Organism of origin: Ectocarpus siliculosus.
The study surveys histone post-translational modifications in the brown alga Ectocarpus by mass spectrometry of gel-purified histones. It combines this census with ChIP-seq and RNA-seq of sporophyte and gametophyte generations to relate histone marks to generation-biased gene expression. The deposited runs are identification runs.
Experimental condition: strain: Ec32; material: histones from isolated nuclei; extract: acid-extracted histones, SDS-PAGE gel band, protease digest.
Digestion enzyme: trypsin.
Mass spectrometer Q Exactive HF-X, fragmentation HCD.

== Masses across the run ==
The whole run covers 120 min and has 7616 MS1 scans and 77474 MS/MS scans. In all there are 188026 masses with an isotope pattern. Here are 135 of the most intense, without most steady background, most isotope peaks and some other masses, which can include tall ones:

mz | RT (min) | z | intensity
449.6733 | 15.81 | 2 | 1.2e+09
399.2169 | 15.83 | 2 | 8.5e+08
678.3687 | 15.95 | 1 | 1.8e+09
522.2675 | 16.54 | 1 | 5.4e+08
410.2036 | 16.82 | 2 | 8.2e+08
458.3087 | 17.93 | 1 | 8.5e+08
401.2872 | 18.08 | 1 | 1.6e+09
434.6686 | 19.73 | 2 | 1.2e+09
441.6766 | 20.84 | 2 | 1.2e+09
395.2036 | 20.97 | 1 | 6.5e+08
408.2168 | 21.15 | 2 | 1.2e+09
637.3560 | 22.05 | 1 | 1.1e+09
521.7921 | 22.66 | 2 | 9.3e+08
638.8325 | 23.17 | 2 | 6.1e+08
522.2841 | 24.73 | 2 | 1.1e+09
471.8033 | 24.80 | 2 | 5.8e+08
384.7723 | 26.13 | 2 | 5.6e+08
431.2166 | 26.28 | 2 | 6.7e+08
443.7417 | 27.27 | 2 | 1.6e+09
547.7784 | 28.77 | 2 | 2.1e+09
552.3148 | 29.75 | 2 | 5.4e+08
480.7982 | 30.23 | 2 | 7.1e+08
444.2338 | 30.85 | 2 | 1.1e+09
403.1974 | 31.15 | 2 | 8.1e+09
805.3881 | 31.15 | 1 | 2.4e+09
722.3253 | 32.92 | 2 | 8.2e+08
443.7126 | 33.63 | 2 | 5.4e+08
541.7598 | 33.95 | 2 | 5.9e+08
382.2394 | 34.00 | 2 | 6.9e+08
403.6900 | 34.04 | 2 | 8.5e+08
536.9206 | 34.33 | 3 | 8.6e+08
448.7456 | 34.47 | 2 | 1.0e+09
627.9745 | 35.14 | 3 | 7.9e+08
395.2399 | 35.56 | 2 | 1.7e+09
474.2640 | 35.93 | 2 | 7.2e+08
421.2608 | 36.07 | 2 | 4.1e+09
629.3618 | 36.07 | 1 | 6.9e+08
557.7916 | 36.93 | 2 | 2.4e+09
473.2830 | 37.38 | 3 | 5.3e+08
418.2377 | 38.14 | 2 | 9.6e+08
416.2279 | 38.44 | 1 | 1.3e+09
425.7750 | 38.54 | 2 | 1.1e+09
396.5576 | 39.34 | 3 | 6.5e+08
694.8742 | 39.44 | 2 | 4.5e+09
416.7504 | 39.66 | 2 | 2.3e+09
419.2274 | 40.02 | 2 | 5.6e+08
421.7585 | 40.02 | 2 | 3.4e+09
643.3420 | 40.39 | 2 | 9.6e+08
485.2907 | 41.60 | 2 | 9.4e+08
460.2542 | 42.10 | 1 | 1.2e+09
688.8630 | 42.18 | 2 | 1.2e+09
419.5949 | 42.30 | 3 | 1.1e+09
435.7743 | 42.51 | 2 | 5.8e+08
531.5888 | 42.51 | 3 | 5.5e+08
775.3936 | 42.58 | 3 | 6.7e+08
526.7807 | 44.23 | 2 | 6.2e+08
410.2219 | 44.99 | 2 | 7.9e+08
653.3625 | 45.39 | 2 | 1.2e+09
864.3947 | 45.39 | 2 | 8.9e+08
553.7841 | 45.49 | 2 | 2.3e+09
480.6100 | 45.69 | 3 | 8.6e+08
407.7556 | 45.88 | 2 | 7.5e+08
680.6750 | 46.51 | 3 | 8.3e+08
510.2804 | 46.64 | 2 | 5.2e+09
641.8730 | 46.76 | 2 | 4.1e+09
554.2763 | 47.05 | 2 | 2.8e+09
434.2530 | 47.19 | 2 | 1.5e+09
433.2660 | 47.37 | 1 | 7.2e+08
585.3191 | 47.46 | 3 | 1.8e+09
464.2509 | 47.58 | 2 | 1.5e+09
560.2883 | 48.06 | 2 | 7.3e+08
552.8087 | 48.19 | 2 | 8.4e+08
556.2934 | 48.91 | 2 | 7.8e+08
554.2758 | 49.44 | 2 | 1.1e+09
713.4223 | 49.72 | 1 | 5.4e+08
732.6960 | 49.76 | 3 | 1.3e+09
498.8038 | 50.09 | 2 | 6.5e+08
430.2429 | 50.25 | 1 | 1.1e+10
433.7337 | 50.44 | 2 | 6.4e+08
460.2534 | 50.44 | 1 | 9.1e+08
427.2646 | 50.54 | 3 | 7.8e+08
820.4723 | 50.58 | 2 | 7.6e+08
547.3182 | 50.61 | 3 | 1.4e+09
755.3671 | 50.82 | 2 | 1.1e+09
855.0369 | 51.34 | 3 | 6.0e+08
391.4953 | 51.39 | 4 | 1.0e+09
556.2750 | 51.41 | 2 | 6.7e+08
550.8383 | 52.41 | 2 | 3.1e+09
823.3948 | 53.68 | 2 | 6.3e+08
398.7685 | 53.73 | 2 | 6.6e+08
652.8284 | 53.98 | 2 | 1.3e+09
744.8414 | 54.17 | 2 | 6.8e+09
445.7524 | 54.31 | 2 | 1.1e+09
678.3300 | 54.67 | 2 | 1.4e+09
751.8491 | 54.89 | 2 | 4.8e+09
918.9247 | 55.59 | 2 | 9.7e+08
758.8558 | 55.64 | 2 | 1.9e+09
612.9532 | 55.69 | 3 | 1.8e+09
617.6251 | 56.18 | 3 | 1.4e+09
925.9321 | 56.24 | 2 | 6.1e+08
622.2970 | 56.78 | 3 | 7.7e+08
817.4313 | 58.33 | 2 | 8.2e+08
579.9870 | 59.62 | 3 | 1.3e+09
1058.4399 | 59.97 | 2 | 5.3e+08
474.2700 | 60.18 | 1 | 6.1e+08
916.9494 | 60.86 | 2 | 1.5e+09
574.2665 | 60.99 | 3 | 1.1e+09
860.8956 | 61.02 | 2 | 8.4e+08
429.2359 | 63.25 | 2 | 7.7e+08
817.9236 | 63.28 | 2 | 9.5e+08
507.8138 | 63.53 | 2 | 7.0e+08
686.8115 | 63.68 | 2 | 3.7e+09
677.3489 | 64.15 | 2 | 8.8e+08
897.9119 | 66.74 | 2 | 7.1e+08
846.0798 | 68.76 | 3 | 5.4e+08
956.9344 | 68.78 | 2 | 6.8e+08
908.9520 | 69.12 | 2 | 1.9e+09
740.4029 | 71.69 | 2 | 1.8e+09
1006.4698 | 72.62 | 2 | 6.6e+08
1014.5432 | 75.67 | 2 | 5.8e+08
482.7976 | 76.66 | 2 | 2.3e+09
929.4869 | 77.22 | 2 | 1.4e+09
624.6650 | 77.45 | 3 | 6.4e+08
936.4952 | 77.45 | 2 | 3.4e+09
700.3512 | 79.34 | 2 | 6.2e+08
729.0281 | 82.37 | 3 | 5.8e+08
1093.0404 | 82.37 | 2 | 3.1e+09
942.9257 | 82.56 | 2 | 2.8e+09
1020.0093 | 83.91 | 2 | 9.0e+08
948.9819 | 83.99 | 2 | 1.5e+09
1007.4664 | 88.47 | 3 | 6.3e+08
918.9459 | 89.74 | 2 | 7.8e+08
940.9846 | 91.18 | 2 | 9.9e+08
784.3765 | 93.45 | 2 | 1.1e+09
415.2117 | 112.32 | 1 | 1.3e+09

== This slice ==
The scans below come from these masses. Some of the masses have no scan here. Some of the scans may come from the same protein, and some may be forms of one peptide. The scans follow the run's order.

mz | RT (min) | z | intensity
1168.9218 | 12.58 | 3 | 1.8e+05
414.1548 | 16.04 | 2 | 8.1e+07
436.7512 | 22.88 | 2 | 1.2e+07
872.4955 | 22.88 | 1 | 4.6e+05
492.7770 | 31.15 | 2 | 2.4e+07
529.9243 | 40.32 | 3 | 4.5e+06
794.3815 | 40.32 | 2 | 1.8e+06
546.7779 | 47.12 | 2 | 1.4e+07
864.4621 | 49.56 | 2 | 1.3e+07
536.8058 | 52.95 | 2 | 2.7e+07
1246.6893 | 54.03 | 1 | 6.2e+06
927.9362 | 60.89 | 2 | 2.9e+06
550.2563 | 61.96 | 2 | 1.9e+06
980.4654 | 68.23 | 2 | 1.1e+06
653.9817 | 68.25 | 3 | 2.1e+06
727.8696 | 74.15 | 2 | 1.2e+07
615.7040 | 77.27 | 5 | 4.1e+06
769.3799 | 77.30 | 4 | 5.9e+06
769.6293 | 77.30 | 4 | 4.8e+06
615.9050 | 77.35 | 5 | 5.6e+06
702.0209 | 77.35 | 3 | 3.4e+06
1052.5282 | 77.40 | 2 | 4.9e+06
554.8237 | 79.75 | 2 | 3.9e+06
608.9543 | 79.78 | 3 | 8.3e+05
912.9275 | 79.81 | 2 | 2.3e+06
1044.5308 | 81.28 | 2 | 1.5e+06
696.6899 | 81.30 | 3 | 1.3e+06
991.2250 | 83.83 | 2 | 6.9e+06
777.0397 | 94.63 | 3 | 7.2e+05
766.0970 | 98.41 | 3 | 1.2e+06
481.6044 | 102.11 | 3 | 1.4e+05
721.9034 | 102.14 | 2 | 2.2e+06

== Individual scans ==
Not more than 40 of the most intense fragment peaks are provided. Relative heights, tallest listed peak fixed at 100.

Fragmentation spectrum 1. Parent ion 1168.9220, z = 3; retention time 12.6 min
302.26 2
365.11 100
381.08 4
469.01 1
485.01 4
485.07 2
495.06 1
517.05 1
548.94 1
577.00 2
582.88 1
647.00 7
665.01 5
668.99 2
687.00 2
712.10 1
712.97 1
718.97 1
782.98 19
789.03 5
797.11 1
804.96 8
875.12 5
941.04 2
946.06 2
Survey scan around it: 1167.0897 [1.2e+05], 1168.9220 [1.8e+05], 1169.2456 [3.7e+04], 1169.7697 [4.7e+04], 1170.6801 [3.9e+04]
Leading candidate: none found

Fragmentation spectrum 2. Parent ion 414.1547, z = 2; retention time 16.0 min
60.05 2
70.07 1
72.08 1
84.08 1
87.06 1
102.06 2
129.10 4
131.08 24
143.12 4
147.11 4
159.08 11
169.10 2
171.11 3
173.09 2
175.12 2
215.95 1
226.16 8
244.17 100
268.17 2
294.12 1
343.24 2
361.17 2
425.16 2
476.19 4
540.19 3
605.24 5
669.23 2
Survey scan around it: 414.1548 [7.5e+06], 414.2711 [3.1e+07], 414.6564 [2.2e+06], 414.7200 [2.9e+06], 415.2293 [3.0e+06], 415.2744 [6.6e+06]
Leading candidate: unknown

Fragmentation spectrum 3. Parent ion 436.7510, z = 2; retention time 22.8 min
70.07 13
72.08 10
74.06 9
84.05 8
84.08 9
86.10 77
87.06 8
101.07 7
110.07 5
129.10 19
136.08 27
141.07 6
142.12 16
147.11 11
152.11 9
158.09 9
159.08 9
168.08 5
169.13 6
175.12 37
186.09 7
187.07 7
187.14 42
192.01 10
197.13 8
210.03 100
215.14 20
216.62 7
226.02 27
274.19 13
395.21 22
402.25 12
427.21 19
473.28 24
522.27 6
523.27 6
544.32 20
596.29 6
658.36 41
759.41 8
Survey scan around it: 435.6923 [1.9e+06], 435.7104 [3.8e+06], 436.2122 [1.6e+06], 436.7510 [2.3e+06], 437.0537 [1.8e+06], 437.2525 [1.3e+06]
Leading candidate: LTNAAQVR
Probability correct: 99%
Source protein: V-type proton ATPase subunit (Esi_0000_0121, D8LAZ9)
Explained peaks: 175.12 y1, 274.19 y2, 402.25 y3, 473.28 y4, 544.32 y5, 658.36 y6, 759.41 y7, 215.14 b2, 158.09 y1-NH3, 197.13 b2-H2O, 187.14 a2, 186.09 internal NA, 72.08 imm V, 74.06 imm T, 84.05 imm Q-NH3, 86.10 imm L/I, 87.06 imm N, 101.07 imm Q

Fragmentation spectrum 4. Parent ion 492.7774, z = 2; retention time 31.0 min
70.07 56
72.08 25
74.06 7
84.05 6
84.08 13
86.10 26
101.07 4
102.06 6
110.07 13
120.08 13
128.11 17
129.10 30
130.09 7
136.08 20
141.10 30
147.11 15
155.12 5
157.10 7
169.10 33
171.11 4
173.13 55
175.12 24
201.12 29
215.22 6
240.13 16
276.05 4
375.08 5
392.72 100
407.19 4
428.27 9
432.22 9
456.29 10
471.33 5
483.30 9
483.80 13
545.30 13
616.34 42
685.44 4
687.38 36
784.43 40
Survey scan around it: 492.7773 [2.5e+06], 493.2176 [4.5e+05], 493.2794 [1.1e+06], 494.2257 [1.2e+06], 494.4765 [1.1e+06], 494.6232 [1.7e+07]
Leading candidate: VTPAALQER
Probability correct: 99%
Source protein: V-type proton ATPase subunit (Esi_0000_0121, D8LAZ9)
Explained peaks: 175.12 y1, 432.22 y3, 545.30 y4, 616.34 y5, 687.38 y6, 784.43 y7, 392.72 y7^2, 201.12 b2, 173.13 a2, 141.10 internal PA-CO, 169.10 internal PA, 240.13 internal PAA, 70.07 imm P, 72.08 imm V, 74.06 imm T, 84.05 imm E-H2O, 86.10 imm L/I, 101.07 imm Q, 102.06 imm E

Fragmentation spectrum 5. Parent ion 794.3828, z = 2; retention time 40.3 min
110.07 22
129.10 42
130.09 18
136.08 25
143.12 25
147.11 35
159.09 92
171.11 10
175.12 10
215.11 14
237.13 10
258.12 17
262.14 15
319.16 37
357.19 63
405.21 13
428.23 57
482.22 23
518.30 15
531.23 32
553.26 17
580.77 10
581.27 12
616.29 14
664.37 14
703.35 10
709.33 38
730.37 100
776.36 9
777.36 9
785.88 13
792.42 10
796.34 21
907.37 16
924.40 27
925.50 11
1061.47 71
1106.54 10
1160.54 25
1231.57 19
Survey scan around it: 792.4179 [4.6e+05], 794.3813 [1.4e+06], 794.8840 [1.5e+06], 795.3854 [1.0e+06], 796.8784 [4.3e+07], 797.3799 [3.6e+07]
Leading candidate: GIWAVHQNEAYGDK
Probability correct: 99%
Source protein: V-type proton ATPase subunit (Esi_0000_0121, D8LAZ9)
Explained peaks: 147.11 y1, 262.14 y2, 319.16 y3, 482.22 y4, 553.26 y5, 796.34 y7, 924.40 y8, 1061.47 y9, 531.23 y9^2, 1160.54 y10, 580.77 y10^2, 1231.57 y11, 616.29 y11^2, 709.33 y12^2, 171.11 b2, 357.19 b3, 428.23 b4, 664.37 b6, 792.42 b7, 1106.54 b10, 129.10 y1-H2O, 130.09 y1-NH3, 907.37 y8-NH3, 143.12 a2, 785.88 p-NH3^2, 237.13 internal VH, 258.12 internal WA, 110.07 imm H, 136.08 imm Y, 159.09 imm W, 581.27 y10^2 isotope

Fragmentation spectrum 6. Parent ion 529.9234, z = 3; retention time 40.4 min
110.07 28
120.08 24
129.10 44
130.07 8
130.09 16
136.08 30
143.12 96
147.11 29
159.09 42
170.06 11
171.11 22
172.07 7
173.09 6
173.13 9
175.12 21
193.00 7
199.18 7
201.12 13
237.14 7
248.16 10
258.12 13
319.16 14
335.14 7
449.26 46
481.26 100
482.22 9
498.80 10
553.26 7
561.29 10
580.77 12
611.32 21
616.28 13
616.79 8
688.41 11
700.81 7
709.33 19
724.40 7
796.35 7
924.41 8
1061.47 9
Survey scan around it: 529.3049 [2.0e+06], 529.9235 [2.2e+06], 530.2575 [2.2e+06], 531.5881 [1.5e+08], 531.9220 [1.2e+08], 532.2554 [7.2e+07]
The same neutral mass as scan 5, in a different charge state and at about the same time. The peaks in common include that scan's y3, y4, y5, y7, y8, y9, y10^2 and y12^2.
Leading candidate: GIWAVHQNEAYGDK
Probability correct: 99%
Source protein: V-type proton ATPase subunit (Esi_0000_0121, D8LAZ9)
Explained peaks: 147.11 y1, 319.16 y3, 482.22 y4, 553.26 y5, 796.35 y7, 924.41 y8, 1061.47 y9, 580.77 y10^2, 709.33 y12^2, 171.11 b2, 129.10 y1-H2O, 130.09 y1-NH3, 700.81 y12-NH3^2, 143.12 a2, 237.14 internal VH, 258.12 internal WA, 110.07 imm H, 136.08 imm Y, 159.09 imm W

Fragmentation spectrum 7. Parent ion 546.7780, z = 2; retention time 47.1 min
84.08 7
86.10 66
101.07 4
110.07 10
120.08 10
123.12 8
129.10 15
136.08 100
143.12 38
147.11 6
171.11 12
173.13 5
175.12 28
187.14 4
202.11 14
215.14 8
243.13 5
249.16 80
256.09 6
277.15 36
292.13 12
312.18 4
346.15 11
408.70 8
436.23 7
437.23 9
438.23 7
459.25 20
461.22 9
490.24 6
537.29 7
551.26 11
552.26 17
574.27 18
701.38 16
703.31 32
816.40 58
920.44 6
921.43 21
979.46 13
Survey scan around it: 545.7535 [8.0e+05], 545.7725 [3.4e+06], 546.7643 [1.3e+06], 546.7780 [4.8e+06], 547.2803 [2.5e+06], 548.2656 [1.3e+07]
Leading candidate: LYLEDFHR
Probability correct: 99%
Source protein: V-type proton ATPase subunit (Esi_0000_0121, D8LAZ9)
Explained peaks: 175.12 y1, 312.18 y2, 459.25 y3, 574.27 y4, 703.31 y5, 816.40 y6, 408.70 y6^2, 979.46 y7, 490.24 y7^2, 277.15 b2, 249.16 a2, 215.14 internal LE-CO, 243.13 internal LE, 86.10 imm L/I, 110.07 imm H, 120.08 imm F, 136.08 imm Y

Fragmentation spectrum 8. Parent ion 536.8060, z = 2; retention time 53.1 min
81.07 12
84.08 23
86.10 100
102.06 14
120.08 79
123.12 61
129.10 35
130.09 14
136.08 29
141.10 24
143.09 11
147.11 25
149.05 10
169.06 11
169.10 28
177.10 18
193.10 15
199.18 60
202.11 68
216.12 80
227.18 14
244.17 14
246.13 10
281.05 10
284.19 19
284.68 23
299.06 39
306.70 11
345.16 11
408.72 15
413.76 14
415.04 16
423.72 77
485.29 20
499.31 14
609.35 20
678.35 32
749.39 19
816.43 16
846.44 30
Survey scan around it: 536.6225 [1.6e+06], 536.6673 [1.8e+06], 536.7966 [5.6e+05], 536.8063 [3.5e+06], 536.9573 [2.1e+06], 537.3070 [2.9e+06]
Leading candidate: LIPAFEASPK
Probability correct: 99%
Source protein: V-type proton ATPase subunit (Esi_0000_0121, D8LAZ9)
Explained peaks: 147.11 y1, 244.17 y2, 678.35 y6, 749.39 y7, 846.44 y8, 423.72 y8^2, 227.18 b2, 129.10 y1-H2O, 130.09 y1-NH3, 199.18 a2, 141.10 internal PA-CO, 169.10 internal PA, 84.08 imm K-NH3, 86.10 imm L/I, 102.06 imm E, 120.08 imm F

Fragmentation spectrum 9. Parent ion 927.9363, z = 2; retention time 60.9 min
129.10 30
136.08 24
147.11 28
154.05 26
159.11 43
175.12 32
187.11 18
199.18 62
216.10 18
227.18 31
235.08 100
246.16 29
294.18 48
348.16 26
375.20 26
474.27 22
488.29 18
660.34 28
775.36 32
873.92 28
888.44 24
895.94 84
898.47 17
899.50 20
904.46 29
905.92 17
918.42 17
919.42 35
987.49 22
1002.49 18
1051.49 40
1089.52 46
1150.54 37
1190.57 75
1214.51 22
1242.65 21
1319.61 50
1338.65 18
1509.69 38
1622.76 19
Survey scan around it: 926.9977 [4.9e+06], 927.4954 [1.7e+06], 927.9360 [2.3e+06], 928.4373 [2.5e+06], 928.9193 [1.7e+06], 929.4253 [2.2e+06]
Leading candidate: SVGGDTSTVM[Oxidation]C[Propionamide]ELLEAR
Probability correct: 70%
Source protein: V-type proton ATPase subunit (Esi_0000_0121, D8LAZ9), if the peptide is right
Explained peaks: 175.12 y1, 246.16 y2, 375.20 y3, 488.29 y4, 904.46 y7, 1051.49 y8, 1338.65 y11, 187.11 b2, 987.49 y8-CH4SO, 159.11 a2, 919.42 p-NH3^2, 348.16 internal TVM[Oxidation]

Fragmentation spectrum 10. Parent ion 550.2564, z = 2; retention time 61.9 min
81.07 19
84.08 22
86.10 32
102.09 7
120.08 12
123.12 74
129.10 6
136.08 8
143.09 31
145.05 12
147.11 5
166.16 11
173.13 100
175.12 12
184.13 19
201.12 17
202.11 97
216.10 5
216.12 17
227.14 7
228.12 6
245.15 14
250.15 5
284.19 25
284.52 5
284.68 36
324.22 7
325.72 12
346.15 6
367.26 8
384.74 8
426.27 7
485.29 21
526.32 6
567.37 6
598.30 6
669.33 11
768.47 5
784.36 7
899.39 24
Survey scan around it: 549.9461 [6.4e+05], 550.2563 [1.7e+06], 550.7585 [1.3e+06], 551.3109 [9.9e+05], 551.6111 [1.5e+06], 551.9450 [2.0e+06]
Leading candidate: SIDDAFFER
Probability correct: 99%
Source protein: V-type proton ATPase subunit (Esi_0000_0121, D8LAZ9)
Explained peaks: 175.12 y1, 598.30 y4, 669.33 y5, 784.36 y6, 899.39 y7, 201.12 b2, 173.13 a2, 86.10 imm L/I, 120.08 imm F

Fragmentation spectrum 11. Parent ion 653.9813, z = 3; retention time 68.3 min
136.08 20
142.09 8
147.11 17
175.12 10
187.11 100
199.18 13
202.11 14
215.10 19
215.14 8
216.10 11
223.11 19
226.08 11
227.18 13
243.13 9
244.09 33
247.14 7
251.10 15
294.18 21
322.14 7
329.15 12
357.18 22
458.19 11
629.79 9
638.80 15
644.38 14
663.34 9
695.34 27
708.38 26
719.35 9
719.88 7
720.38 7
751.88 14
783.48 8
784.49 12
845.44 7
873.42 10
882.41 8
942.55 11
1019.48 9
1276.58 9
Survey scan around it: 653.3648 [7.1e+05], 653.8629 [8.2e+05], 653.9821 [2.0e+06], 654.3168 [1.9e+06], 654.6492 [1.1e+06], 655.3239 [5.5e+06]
Leading candidate: DVNELIEQC[Propionamide]HPM[Oxidation]GLFK
Probability correct: 85%
Source protein: V-type proton ATPase subunit (Esi_0000_0121, D8LAZ9)
Explained peaks: 147.11 y1, 294.18 y2, 708.38 y6, 845.44 y7, 1019.48 y8, 1276.58 y10, 638.80 y10^2, 695.34 y11^2, 751.88 y12^2, 873.42 y14^2, 215.10 b2, 329.15 b3, 458.19 b4, 644.38 y6-CH4SO, 629.79 y10-H2O^2, 663.34 y11-CH4SO^2, 719.88 y12-CH4SO^2, 187.11 a2, 199.18 internal LI-CO, 215.14 internal EL-CO, 216.10 internal NE-CO, 226.08 internal NE-H2O, 227.18 internal LI, 243.13 internal EL, 244.09 internal NE, 357.18 internal NEL

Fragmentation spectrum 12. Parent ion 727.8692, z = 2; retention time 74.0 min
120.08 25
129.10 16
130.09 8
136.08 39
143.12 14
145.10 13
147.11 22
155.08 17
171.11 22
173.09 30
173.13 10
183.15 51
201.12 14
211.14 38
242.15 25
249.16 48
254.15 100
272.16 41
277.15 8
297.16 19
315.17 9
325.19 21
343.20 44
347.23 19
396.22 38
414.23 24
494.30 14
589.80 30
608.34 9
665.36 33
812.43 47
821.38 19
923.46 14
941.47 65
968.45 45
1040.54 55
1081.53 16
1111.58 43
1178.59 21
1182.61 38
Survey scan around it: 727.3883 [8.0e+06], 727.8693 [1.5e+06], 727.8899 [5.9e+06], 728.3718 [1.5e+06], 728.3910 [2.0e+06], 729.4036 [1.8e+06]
Leading candidate: YIPLFSENASWK
Probability correct: 90%
Source protein: V-type proton ATPase subunit (Esi_0000_0121, D8LAZ9)
Explained peaks: 147.11 y1, 821.38 y7, 968.45 y8, 1081.53 y9, 1178.59 y10, 589.80 y10^2, 277.15 b2, 129.10 y1-H2O, 130.09 y1-NH3, 249.16 a2, 120.08 imm F, 136.08 imm Y
Another precursor seems to contribute: ATVAAVEFGNFSLK/2 at m/z 727.39, with 173.09 b2, 272.16 b3, 343.20 b4, 347.23 y3, 414.23 b5, 494.30 y4, 608.34 y5, 665.36 y6, 812.43 y7, 941.47 y8, 1040.54 y9, 1111.58 y10, 1182.61 y11

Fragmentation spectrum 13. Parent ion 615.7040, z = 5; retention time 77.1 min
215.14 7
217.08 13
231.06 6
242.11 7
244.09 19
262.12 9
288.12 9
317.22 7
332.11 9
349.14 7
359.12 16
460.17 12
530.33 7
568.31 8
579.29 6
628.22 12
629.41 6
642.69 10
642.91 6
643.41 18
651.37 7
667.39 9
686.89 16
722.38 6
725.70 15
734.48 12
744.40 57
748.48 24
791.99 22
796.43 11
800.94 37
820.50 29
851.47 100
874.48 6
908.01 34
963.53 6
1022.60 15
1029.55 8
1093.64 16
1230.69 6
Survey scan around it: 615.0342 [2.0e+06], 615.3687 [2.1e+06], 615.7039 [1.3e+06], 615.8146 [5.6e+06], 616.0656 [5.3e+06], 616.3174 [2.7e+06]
Leading candidate: PGPFSVAEDPGDFHIFNVHHGFPEGLVR
Probability correct: 60%
Source protein: V-type proton ATPase subunit (Esi_0000_0121, D8LAZ9), if the peptide is right
Explained peaks: 874.48 y8, 725.70 y19^3
Another precursor seems to contribute: DATDDQITIDAAHAILEHNVGIK/4 at m/z 615.81, with 288.12 b3, 317.22 y3, 530.33 y5, 667.39 y6, 796.43 y7, 1022.60 y9, 1093.64 y10, 1230.69 y11

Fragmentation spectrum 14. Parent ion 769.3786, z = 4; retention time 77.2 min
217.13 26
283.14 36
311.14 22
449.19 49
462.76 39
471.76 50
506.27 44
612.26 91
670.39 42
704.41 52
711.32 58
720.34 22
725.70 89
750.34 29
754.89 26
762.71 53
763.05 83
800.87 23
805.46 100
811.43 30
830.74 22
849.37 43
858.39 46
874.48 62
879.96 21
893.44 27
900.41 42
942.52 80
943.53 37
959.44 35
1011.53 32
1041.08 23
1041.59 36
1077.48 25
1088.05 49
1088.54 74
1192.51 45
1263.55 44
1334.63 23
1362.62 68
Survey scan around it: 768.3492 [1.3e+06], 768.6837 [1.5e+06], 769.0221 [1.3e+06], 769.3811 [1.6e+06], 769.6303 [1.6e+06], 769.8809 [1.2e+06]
Leading candidate: PGPFSVAEDPGDFHIFNVHHGFPEGLVR
Probability correct: 90%
Source protein: V-type proton ATPase subunit (Esi_0000_0121, D8LAZ9)
Explained peaks: 670.39 y6, 874.48 y8, 1011.53 y9, 506.27 y9^2, 754.89 y13^2, 811.43 y14^2, 879.96 y15^2, 1088.05 y19^2, 725.70 y19^3, 830.74 y22^3, 900.41 b9
Another precursor seems to contribute: RFSEEAELDDAVHTALLTMR/3 at m/z 768.71, with 704.41 y6, 805.46 y7, 849.37 b7, 942.52 y8, 1041.59 y9, 1192.51 b10, 1263.55 b11, 1362.62 b12

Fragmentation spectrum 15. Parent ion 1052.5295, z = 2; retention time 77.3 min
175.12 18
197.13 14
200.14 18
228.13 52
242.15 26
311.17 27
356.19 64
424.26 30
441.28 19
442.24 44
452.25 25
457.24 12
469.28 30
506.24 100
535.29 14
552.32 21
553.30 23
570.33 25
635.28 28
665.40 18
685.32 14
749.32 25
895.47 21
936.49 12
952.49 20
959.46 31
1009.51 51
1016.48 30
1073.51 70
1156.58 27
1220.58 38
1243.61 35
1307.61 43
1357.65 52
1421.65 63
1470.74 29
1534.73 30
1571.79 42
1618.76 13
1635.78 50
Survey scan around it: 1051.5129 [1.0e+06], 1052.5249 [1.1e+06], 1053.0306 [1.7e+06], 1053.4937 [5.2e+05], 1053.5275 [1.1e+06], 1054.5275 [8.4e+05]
Leading candidate: GAINITLNSFGGPLNEPSM[Oxidation]R
Probability correct: 99%
Source protein: V-type proton ATPase subunit (Esi_0000_0121, D8LAZ9)
Explained peaks: 175.12 y1, 506.24 y4, 635.28 y5, 749.32 y6, 959.46 y8, 1016.48 y9, 1073.51 y10, 1220.58 y11, 1307.61 y12, 1421.65 y13, 1534.73 y14, 1635.78 y15, 242.15 b3, 356.19 b4, 469.28 b5, 570.33 b6, 442.24 y4-CH4SO, 685.32 y6-CH4SO, 895.47 y8-CH4SO, 952.49 y9-CH4SO, 1009.51 y10-CH4SO, 1156.58 y11-CH4SO, 1243.61 y12-CH4SO, 1357.65 y13-CH4SO, 1470.74 y14-CH4SO, 1571.79 y15-CH4SO, 1618.76 y15-NH3, 452.25 b5-NH3, 552.32 b6-H2O, 553.30 b6-NH3, 665.40 b7-H2O, 441.28 a5, 200.14 internal IN-CO, 228.13 internal IN

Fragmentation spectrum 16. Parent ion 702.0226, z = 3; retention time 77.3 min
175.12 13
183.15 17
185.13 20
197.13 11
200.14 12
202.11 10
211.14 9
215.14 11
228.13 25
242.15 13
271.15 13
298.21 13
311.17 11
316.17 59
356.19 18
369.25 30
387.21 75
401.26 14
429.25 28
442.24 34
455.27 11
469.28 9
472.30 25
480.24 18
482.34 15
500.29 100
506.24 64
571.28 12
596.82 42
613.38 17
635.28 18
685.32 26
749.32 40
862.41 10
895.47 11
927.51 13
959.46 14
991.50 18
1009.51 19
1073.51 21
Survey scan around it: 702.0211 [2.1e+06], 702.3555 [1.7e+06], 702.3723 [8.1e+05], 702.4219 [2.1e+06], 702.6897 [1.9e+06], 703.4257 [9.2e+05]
Same neutral mass as scan 15, in a different charge state and at about the same time. The peaks in common include that scan's b4, b5, y1, y4, y5, y6, y8 and y10.
Leading candidate: GAINITLNSFGGPLNEPSM[Oxidation]R
Probability correct: 99%
Source protein: V-type proton ATPase subunit (Esi_0000_0121, D8LAZ9)
Explained peaks: 175.12 y1, 506.24 y4, 635.28 y5, 749.32 y6, 862.41 y7, 959.46 y8, 480.24 y8^2, 1073.51 y10, 242.15 b3, 356.19 b4, 469.28 b5, 442.24 y4-CH4SO, 685.32 y6-CH4SO, 895.47 y8-CH4SO, 1009.51 y10-CH4SO

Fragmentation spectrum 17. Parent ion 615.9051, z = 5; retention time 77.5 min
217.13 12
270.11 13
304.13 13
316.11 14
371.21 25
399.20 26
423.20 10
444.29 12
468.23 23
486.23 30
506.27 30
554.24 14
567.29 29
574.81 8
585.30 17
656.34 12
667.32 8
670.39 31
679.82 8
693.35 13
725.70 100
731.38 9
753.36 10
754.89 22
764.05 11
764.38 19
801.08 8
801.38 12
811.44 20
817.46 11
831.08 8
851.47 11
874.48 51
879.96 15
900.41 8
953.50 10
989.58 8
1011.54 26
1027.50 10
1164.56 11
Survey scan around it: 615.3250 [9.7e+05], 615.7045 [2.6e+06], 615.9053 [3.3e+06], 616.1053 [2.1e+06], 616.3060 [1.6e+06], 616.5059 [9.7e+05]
Leading candidate: PGPFSVAEDPGDFHIFNVHHGFPEGLVR selected as M+1
Probability correct: 99%
Source protein: V-type proton ATPase subunit (Esi_0000_0121, D8LAZ9)
Explained peaks: 444.29 y4, 670.39 y6, 817.46 y7, 874.48 y8, 1011.54 y9, 506.27 y9^2, 574.81 y10^2, 754.89 y13^2, 811.44 y14^2, 879.96 y15^2, 953.50 y16^2, 693.35 y18^3, 725.70 y19^3, 764.05 y20^3, 399.20 b4, 486.23 b5, 585.30 b6, 656.34 b7, 900.41 b9, 753.36 b21^3, 468.23 b5-H2O, 567.29 b6-H2O, 371.21 a4, 270.11 internal DPG, 316.11 internal AED, 554.24 internal PGDFH, 667.32 internal PGDFHI, 764.38 y20^3 isotope

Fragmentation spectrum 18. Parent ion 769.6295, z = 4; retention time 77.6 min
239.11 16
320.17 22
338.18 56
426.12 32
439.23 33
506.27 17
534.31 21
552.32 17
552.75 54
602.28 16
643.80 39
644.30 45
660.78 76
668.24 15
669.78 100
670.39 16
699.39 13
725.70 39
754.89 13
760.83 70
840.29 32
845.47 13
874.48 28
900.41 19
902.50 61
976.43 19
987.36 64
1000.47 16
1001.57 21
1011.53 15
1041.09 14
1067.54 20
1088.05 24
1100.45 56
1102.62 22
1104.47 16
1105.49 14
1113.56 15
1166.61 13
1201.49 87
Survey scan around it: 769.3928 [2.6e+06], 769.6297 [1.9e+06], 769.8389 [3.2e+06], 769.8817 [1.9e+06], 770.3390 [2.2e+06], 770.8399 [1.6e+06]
Leading candidate: PGPFSVAEDPGDFHIFNVHHGFPEGLVR selected as M+1
Probability correct: 60%
Source protein: V-type proton ATPase subunit (Esi_0000_0121, D8LAZ9), if the peptide is right
Explained peaks: 670.39 y6, 874.48 y8, 1011.53 y9, 506.27 y9^2, 754.89 y13^2, 1088.05 y19^2, 725.70 y19^3, 900.41 b9

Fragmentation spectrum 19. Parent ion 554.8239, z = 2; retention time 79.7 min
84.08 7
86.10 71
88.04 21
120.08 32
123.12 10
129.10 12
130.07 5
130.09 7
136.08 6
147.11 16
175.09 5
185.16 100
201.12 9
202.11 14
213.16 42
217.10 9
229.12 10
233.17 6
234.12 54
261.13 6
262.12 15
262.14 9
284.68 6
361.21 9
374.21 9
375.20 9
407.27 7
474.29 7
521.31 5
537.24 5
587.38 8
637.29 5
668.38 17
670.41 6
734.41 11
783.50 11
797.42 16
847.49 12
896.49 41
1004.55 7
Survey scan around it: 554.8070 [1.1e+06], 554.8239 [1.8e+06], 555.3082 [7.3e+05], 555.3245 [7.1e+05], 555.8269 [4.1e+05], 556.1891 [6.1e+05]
Leading candidate: LVVEFNFLK
Probability correct: 99%
Source protein: V-type proton ATPase subunit (Esi_0000_0121, D8LAZ9)
Explained peaks: 147.11 y1, 407.27 y3, 521.31 y4, 668.38 y5, 797.42 y6, 896.49 y7, 213.16 b2, 129.10 y1-H2O, 130.09 y1-NH3, 185.16 a2, 201.12 internal VE-CO, 229.12 internal VE, 84.08 imm K-NH3, 86.10 imm L/I, 120.08 imm F
Another precursor seems to contribute: NFLM[Oxidation]LLVDK/2 at m/z 554.81, with 262.12 b2, 262.14 y2, 361.21 y3, 375.20 b3, 474.29 y4, 587.38 y5, 734.41 y6, 847.49 y7

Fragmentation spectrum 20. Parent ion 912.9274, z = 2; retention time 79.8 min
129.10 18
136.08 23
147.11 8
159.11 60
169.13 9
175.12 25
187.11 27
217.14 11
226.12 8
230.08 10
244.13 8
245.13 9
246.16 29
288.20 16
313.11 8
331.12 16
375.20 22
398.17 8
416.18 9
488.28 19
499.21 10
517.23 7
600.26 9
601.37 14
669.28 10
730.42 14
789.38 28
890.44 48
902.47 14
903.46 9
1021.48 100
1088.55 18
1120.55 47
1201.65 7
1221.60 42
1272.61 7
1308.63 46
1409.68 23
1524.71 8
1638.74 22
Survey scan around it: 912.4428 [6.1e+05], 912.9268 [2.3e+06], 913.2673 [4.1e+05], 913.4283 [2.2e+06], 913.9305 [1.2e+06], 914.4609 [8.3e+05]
Leading candidate: SVGGDTSTVMC[Carbamidomethyl]ELLEAR
Probability correct: 99%
Source protein: V-type proton ATPase subunit (Esi_0000_0121, D8LAZ9)
Explained peaks: 175.12 y1, 246.16 y2, 375.20 y3, 488.28 y4, 601.37 y5, 730.42 y6, 890.44 y7, 1021.48 y8, 1120.55 y9, 1221.60 y10, 1308.63 y11, 1409.68 y12, 1524.71 y13, 1638.74 y15, 187.11 b2, 244.13 b3, 416.18 b5, 517.23 b6, 226.12 b3-H2O, 398.17 b5-H2O, 499.21 b6-H2O, 159.11 a2, 230.08 internal GGD, 331.12 internal GGDT

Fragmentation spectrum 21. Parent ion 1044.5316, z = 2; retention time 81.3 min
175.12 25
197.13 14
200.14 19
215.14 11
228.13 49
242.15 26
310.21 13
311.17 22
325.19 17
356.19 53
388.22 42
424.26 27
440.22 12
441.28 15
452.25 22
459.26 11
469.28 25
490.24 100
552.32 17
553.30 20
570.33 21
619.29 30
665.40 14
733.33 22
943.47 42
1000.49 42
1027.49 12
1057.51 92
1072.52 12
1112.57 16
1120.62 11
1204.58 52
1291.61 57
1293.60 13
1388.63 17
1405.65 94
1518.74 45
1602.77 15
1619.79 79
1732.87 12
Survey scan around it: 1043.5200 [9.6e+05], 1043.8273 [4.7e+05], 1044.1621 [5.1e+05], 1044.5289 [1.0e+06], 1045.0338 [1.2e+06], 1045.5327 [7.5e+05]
Relative to scan 15, the neutral mass is about 16.00 Da lighter. Recurring here: scan 15's b3, b4, b5, b6 and y1. Moved by the same mass: that scan's y4 to 490.24, y5 to 619.29, y6 to 733.33, y8 to 943.47, y9 to 1000.49.
Leading candidate: GAINITLNSFGGPLNEPSMR
Probability correct: 99%
Source protein: V-type proton ATPase subunit (Esi_0000_0121, D8LAZ9)
Explained peaks: 175.12 y1, 490.24 y4, 619.29 y5, 733.33 y6, 943.47 y8, 1000.49 y9, 1057.51 y10, 1204.58 y11, 1291.61 y12, 1405.65 y13, 1518.74 y14, 1619.79 y15, 1732.87 y16, 242.15 b3, 356.19 b4, 469.28 b5, 570.33 b6, 1388.63 y13-NH3, 1602.77 y15-NH3, 452.25 b5-NH3, 552.32 b6-H2O, 553.30 b6-NH3, 665.40 b7-H2O, 441.28 a5, 197.13 internal IT-H2O, 200.14 internal IN-CO, 215.14 internal IT, 228.13 internal IN, 325.19 internal PLN

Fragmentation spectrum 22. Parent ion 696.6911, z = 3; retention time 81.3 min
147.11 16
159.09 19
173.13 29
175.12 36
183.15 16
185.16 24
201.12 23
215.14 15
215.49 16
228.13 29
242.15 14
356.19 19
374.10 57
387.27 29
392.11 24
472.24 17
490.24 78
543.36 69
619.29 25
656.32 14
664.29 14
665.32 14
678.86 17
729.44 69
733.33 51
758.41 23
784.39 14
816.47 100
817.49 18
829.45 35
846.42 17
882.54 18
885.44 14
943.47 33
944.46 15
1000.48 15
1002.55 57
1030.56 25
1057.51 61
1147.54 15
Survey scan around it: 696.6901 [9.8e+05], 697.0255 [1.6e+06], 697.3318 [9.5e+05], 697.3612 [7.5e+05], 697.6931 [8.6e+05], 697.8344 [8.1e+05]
The same neutral mass as scan 21, at another charge and at about the same time. The peaks in common include that scan's b4, y1, y4, y5, y6, y8, y9 and y10.
Leading candidate: GAINITLNSFGGPLNEPSMR
Probability correct: 99%
Source protein: V-type proton ATPase subunit (Esi_0000_0121, D8LAZ9)
Explained peaks: 175.12 y1, 490.24 y4, 619.29 y5, 733.33 y6, 846.42 y7, 943.47 y8, 472.24 y8^2, 1000.48 y9, 1057.51 y10, 242.15 b3, 356.19 b4
Another precursor seems to contribute: EDM[Oxidation]WSWGVLVR/2 at m/z 697.33, with 387.27 y3, 392.11 b3, 543.36 y5, 729.44 y6, 816.47 y7, 1002.55 y8

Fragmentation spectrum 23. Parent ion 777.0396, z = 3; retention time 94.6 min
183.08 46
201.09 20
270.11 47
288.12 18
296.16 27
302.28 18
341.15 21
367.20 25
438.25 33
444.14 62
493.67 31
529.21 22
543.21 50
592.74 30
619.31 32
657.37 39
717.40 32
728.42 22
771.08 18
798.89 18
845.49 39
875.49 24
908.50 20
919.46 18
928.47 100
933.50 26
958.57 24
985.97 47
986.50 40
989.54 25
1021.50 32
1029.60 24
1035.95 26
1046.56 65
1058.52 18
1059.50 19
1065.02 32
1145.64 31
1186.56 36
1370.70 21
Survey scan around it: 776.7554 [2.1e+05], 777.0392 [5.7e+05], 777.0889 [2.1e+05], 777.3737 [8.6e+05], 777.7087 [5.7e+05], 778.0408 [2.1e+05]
Leading candidate: no peptide assigned

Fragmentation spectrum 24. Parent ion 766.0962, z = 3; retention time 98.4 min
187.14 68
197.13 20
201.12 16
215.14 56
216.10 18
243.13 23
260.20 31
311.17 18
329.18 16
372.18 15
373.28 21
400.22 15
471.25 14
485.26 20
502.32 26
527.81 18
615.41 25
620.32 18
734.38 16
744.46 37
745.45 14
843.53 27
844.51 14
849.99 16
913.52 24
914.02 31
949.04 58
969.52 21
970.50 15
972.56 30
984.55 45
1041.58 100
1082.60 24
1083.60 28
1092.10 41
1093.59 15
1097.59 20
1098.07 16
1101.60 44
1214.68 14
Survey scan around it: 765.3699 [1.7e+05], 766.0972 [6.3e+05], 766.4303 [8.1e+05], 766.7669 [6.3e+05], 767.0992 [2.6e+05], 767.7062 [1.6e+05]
Leading candidate: LTNAAQVRDILEEVEIEIIK
Probability correct: 99%
Source protein: V-type proton ATPase subunit (Esi_0000_0121, D8LAZ9)
Explained peaks: 260.20 y2, 373.28 y3, 187.14 y3^2, 502.32 y4, 615.41 y5, 744.46 y6, 972.56 y8, 1101.60 y9, 1214.68 y10, 913.52 y15^2, 949.04 y16^2, 984.55 y17^2, 1041.58 y18^2, 1092.10 y19^2, 215.14 b2, 329.18 b3, 400.22 b4, 471.25 b5, 969.52 b9, 485.26 b9^2, 1082.60 b10, 1083.60 y9-H2O, 197.13 b2-H2O, 311.17 b3-H2O, 216.10 internal TN, 243.13 internal LE, 372.18 internal LEE, 914.02 y15^2 isotope

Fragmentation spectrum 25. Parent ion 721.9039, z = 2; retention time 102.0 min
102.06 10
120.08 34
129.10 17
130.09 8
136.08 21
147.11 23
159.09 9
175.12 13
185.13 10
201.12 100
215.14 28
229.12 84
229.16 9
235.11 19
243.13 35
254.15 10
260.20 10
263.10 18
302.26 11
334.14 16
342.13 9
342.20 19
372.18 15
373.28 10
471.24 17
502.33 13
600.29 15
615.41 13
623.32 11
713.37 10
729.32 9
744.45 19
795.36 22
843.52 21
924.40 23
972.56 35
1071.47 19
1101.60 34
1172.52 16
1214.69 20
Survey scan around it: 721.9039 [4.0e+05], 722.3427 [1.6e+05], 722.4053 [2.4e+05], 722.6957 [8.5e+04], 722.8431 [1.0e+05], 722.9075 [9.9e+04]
Against scan 24, the neutral mass is about 853.47 Da lighter. Shared peaks include that scan's y2, y3, y5, y6, y8, y9 and y10.
Leading candidate: DILEEVEIEIIK
Probability correct: 99%
Source protein: V-type proton ATPase subunit (Esi_0000_0121, D8LAZ9)
Explained peaks: 147.11 y1, 260.20 y2, 373.28 y3, 615.41 y5, 744.45 y6, 843.52 y7, 972.56 y8, 1101.60 y9, 1214.69 y10, 229.12 b2, 342.20 b3, 471.24 b4, 600.29 b5, 129.10 y1-H2O, 130.09 y1-NH3, 201.12 a2, 215.14 internal LE-CO, 243.13 internal LE, 372.18 internal LEE, 102.06 imm E
Another precursor seems to contribute: GTLTFEGDATFER/2 at m/z 722.34, with 175.12 y1, 623.32 y5, 795.36 y7, 924.40 y8, 1071.47 y9, 1172.52 y10

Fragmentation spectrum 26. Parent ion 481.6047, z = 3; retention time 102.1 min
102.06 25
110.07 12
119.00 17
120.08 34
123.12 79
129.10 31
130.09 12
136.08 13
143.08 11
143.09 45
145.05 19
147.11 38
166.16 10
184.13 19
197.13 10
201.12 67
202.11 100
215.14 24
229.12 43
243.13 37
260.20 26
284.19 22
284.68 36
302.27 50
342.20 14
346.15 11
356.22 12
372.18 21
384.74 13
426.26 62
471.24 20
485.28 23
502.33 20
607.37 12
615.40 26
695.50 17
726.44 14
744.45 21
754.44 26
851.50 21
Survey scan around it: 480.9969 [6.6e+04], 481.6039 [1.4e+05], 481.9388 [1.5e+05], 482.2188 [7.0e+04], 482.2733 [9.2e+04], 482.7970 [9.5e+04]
Same neutral mass as scan 25, at another charge and at about the same time. Recurring here: scan 25's b2, b3, b4, y1, y2, y5 and y6.
Leading candidate: DILEEVEIEIIK
Probability correct: 99%
Source protein: V-type proton ATPase subunit (Esi_0000_0121, D8LAZ9)
Explained peaks: 147.11 y1, 260.20 y2, 502.33 y4, 615.40 y5, 744.45 y6, 229.12 b2, 342.20 b3, 471.24 b4, 129.10 y1-H2O, 130.09 y1-NH3, 726.44 y6-H2O, 201.12 a2, 356.22 internal ILE, 372.18 internal LEE, 102.06 imm E

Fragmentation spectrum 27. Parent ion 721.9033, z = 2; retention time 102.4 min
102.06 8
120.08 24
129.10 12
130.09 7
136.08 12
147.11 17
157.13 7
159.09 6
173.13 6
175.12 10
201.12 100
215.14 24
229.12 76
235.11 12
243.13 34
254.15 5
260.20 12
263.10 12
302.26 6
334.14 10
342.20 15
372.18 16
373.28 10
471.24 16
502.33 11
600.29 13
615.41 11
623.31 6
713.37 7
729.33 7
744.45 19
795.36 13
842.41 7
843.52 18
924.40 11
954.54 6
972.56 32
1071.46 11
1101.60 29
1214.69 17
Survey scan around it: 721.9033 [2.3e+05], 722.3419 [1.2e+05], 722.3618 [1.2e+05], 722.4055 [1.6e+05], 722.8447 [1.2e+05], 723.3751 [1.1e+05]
The same neutral mass as scan 26, in a different charge state and at about the same time. Recurring here: scan 26's b2, b3, b4, y1, y2, y4, y5 and y6.
Leading candidate: DILEEVEIEIIK
Probability correct: 99%
Source protein: V-type proton ATPase subunit (Esi_0000_0121, D8LAZ9)
Explained peaks: 147.11 y1, 260.20 y2, 373.28 y3, 502.33 y4, 615.41 y5, 744.45 y6, 843.52 y7, 972.56 y8, 1101.60 y9, 1214.69 y10, 229.12 b2, 342.20 b3, 471.24 b4, 600.29 b5, 129.10 y1-H2O, 130.09 y1-NH3, 954.54 y8-H2O, 201.12 a2, 215.14 internal LE-CO, 243.13 internal LE, 372.18 internal LEE, 102.06 imm E

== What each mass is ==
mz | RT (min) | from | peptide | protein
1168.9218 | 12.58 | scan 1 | not assigned | -
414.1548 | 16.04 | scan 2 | not assigned | -
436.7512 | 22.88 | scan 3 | LTNAAQVR | V-type proton ATPase subunit (D8LAZ9)
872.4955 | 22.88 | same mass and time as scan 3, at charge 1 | LTNAAQVR | V-type proton ATPase subunit (D8LAZ9)
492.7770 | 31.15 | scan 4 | VTPAALQER | V-type proton ATPase subunit (D8LAZ9)
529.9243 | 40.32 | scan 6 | GIWAVHQNEAYGDK | V-type proton ATPase subunit (D8LAZ9)
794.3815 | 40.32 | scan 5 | GIWAVHQNEAYGDK | V-type proton ATPase subunit (D8LAZ9)
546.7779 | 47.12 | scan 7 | LYLEDFHR | V-type proton ATPase subunit (D8LAZ9)
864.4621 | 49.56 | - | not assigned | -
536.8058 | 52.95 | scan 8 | LIPAFEASPK | V-type proton ATPase subunit (D8LAZ9)
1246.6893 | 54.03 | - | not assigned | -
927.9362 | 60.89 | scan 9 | SVGGDTSTVM[Oxidation]C[Propionamide]ELLEAR (uncertain) | V-type proton ATPase subunit (D8LAZ9), if the peptide is right
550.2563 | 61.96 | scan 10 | SIDDAFFER | V-type proton ATPase subunit (D8LAZ9)
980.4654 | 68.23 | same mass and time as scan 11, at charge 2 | DVNELIEQC[Propionamide]HPM[Oxidation]GLFK | V-type proton ATPase subunit (D8LAZ9)
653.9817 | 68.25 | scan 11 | DVNELIEQC[Propionamide]HPM[Oxidation]GLFK | V-type proton ATPase subunit (D8LAZ9)
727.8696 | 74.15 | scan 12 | YIPLFSENASWK | V-type proton ATPase subunit (D8LAZ9)
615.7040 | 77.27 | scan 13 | PGPFSVAEDPGDFHIFNVHHGFPEGLVR (uncertain) | V-type proton ATPase subunit (D8LAZ9), if the peptide is right
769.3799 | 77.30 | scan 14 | PGPFSVAEDPGDFHIFNVHHGFPEGLVR | V-type proton ATPase subunit (D8LAZ9)
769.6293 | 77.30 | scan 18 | PGPFSVAEDPGDFHIFNVHHGFPEGLVR selected as M+1 (uncertain) | V-type proton ATPase subunit (D8LAZ9), if the peptide is right
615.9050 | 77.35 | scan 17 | PGPFSVAEDPGDFHIFNVHHGFPEGLVR selected as M+1 | V-type proton ATPase subunit (D8LAZ9)
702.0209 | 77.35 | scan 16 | GAINITLNSFGGPLNEPSM[Oxidation]R | V-type proton ATPase subunit (D8LAZ9)
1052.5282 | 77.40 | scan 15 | GAINITLNSFGGPLNEPSM[Oxidation]R | V-type proton ATPase subunit (D8LAZ9)
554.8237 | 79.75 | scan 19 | LVVEFNFLK | V-type proton ATPase subunit (D8LAZ9)
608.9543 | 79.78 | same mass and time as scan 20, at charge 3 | SVGGDTSTVMC[Carbamidomethyl]ELLEAR | V-type proton ATPase subunit (D8LAZ9)
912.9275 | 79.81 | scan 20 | SVGGDTSTVMC[Carbamidomethyl]ELLEAR | V-type proton ATPase subunit (D8LAZ9)
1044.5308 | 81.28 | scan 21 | GAINITLNSFGGPLNEPSMR | V-type proton ATPase subunit (D8LAZ9)
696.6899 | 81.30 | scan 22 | GAINITLNSFGGPLNEPSMR | V-type proton ATPase subunit (D8LAZ9)
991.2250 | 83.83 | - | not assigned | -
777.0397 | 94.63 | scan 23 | not assigned | -
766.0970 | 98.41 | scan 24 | LTNAAQVRDILEEVEIEIIK | V-type proton ATPase subunit (D8LAZ9)
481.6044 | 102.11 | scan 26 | DILEEVEIEIIK | V-type proton ATPase subunit (D8LAZ9)
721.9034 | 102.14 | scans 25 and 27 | DILEEVEIEIIK | V-type proton ATPase subunit (D8LAZ9)

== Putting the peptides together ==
- Scans 3, 4, 5, 6, 7, 8, 10, 11, 12, 14, 15, 16, 17, 19, 20, 21, 22, 24, 25, 26 and 27: 14 peptides of V-type proton ATPase subunit (Esi_0000_0121, D8LAZ9). These scans cover residues 2-29, 72-80, 85-93, 128-143, 149-158, 188-207, 213-220, 224-240, 244-263, 306-328 and 378-389 of its 396 residues. Scans 9, 13 and 18 may belong here too.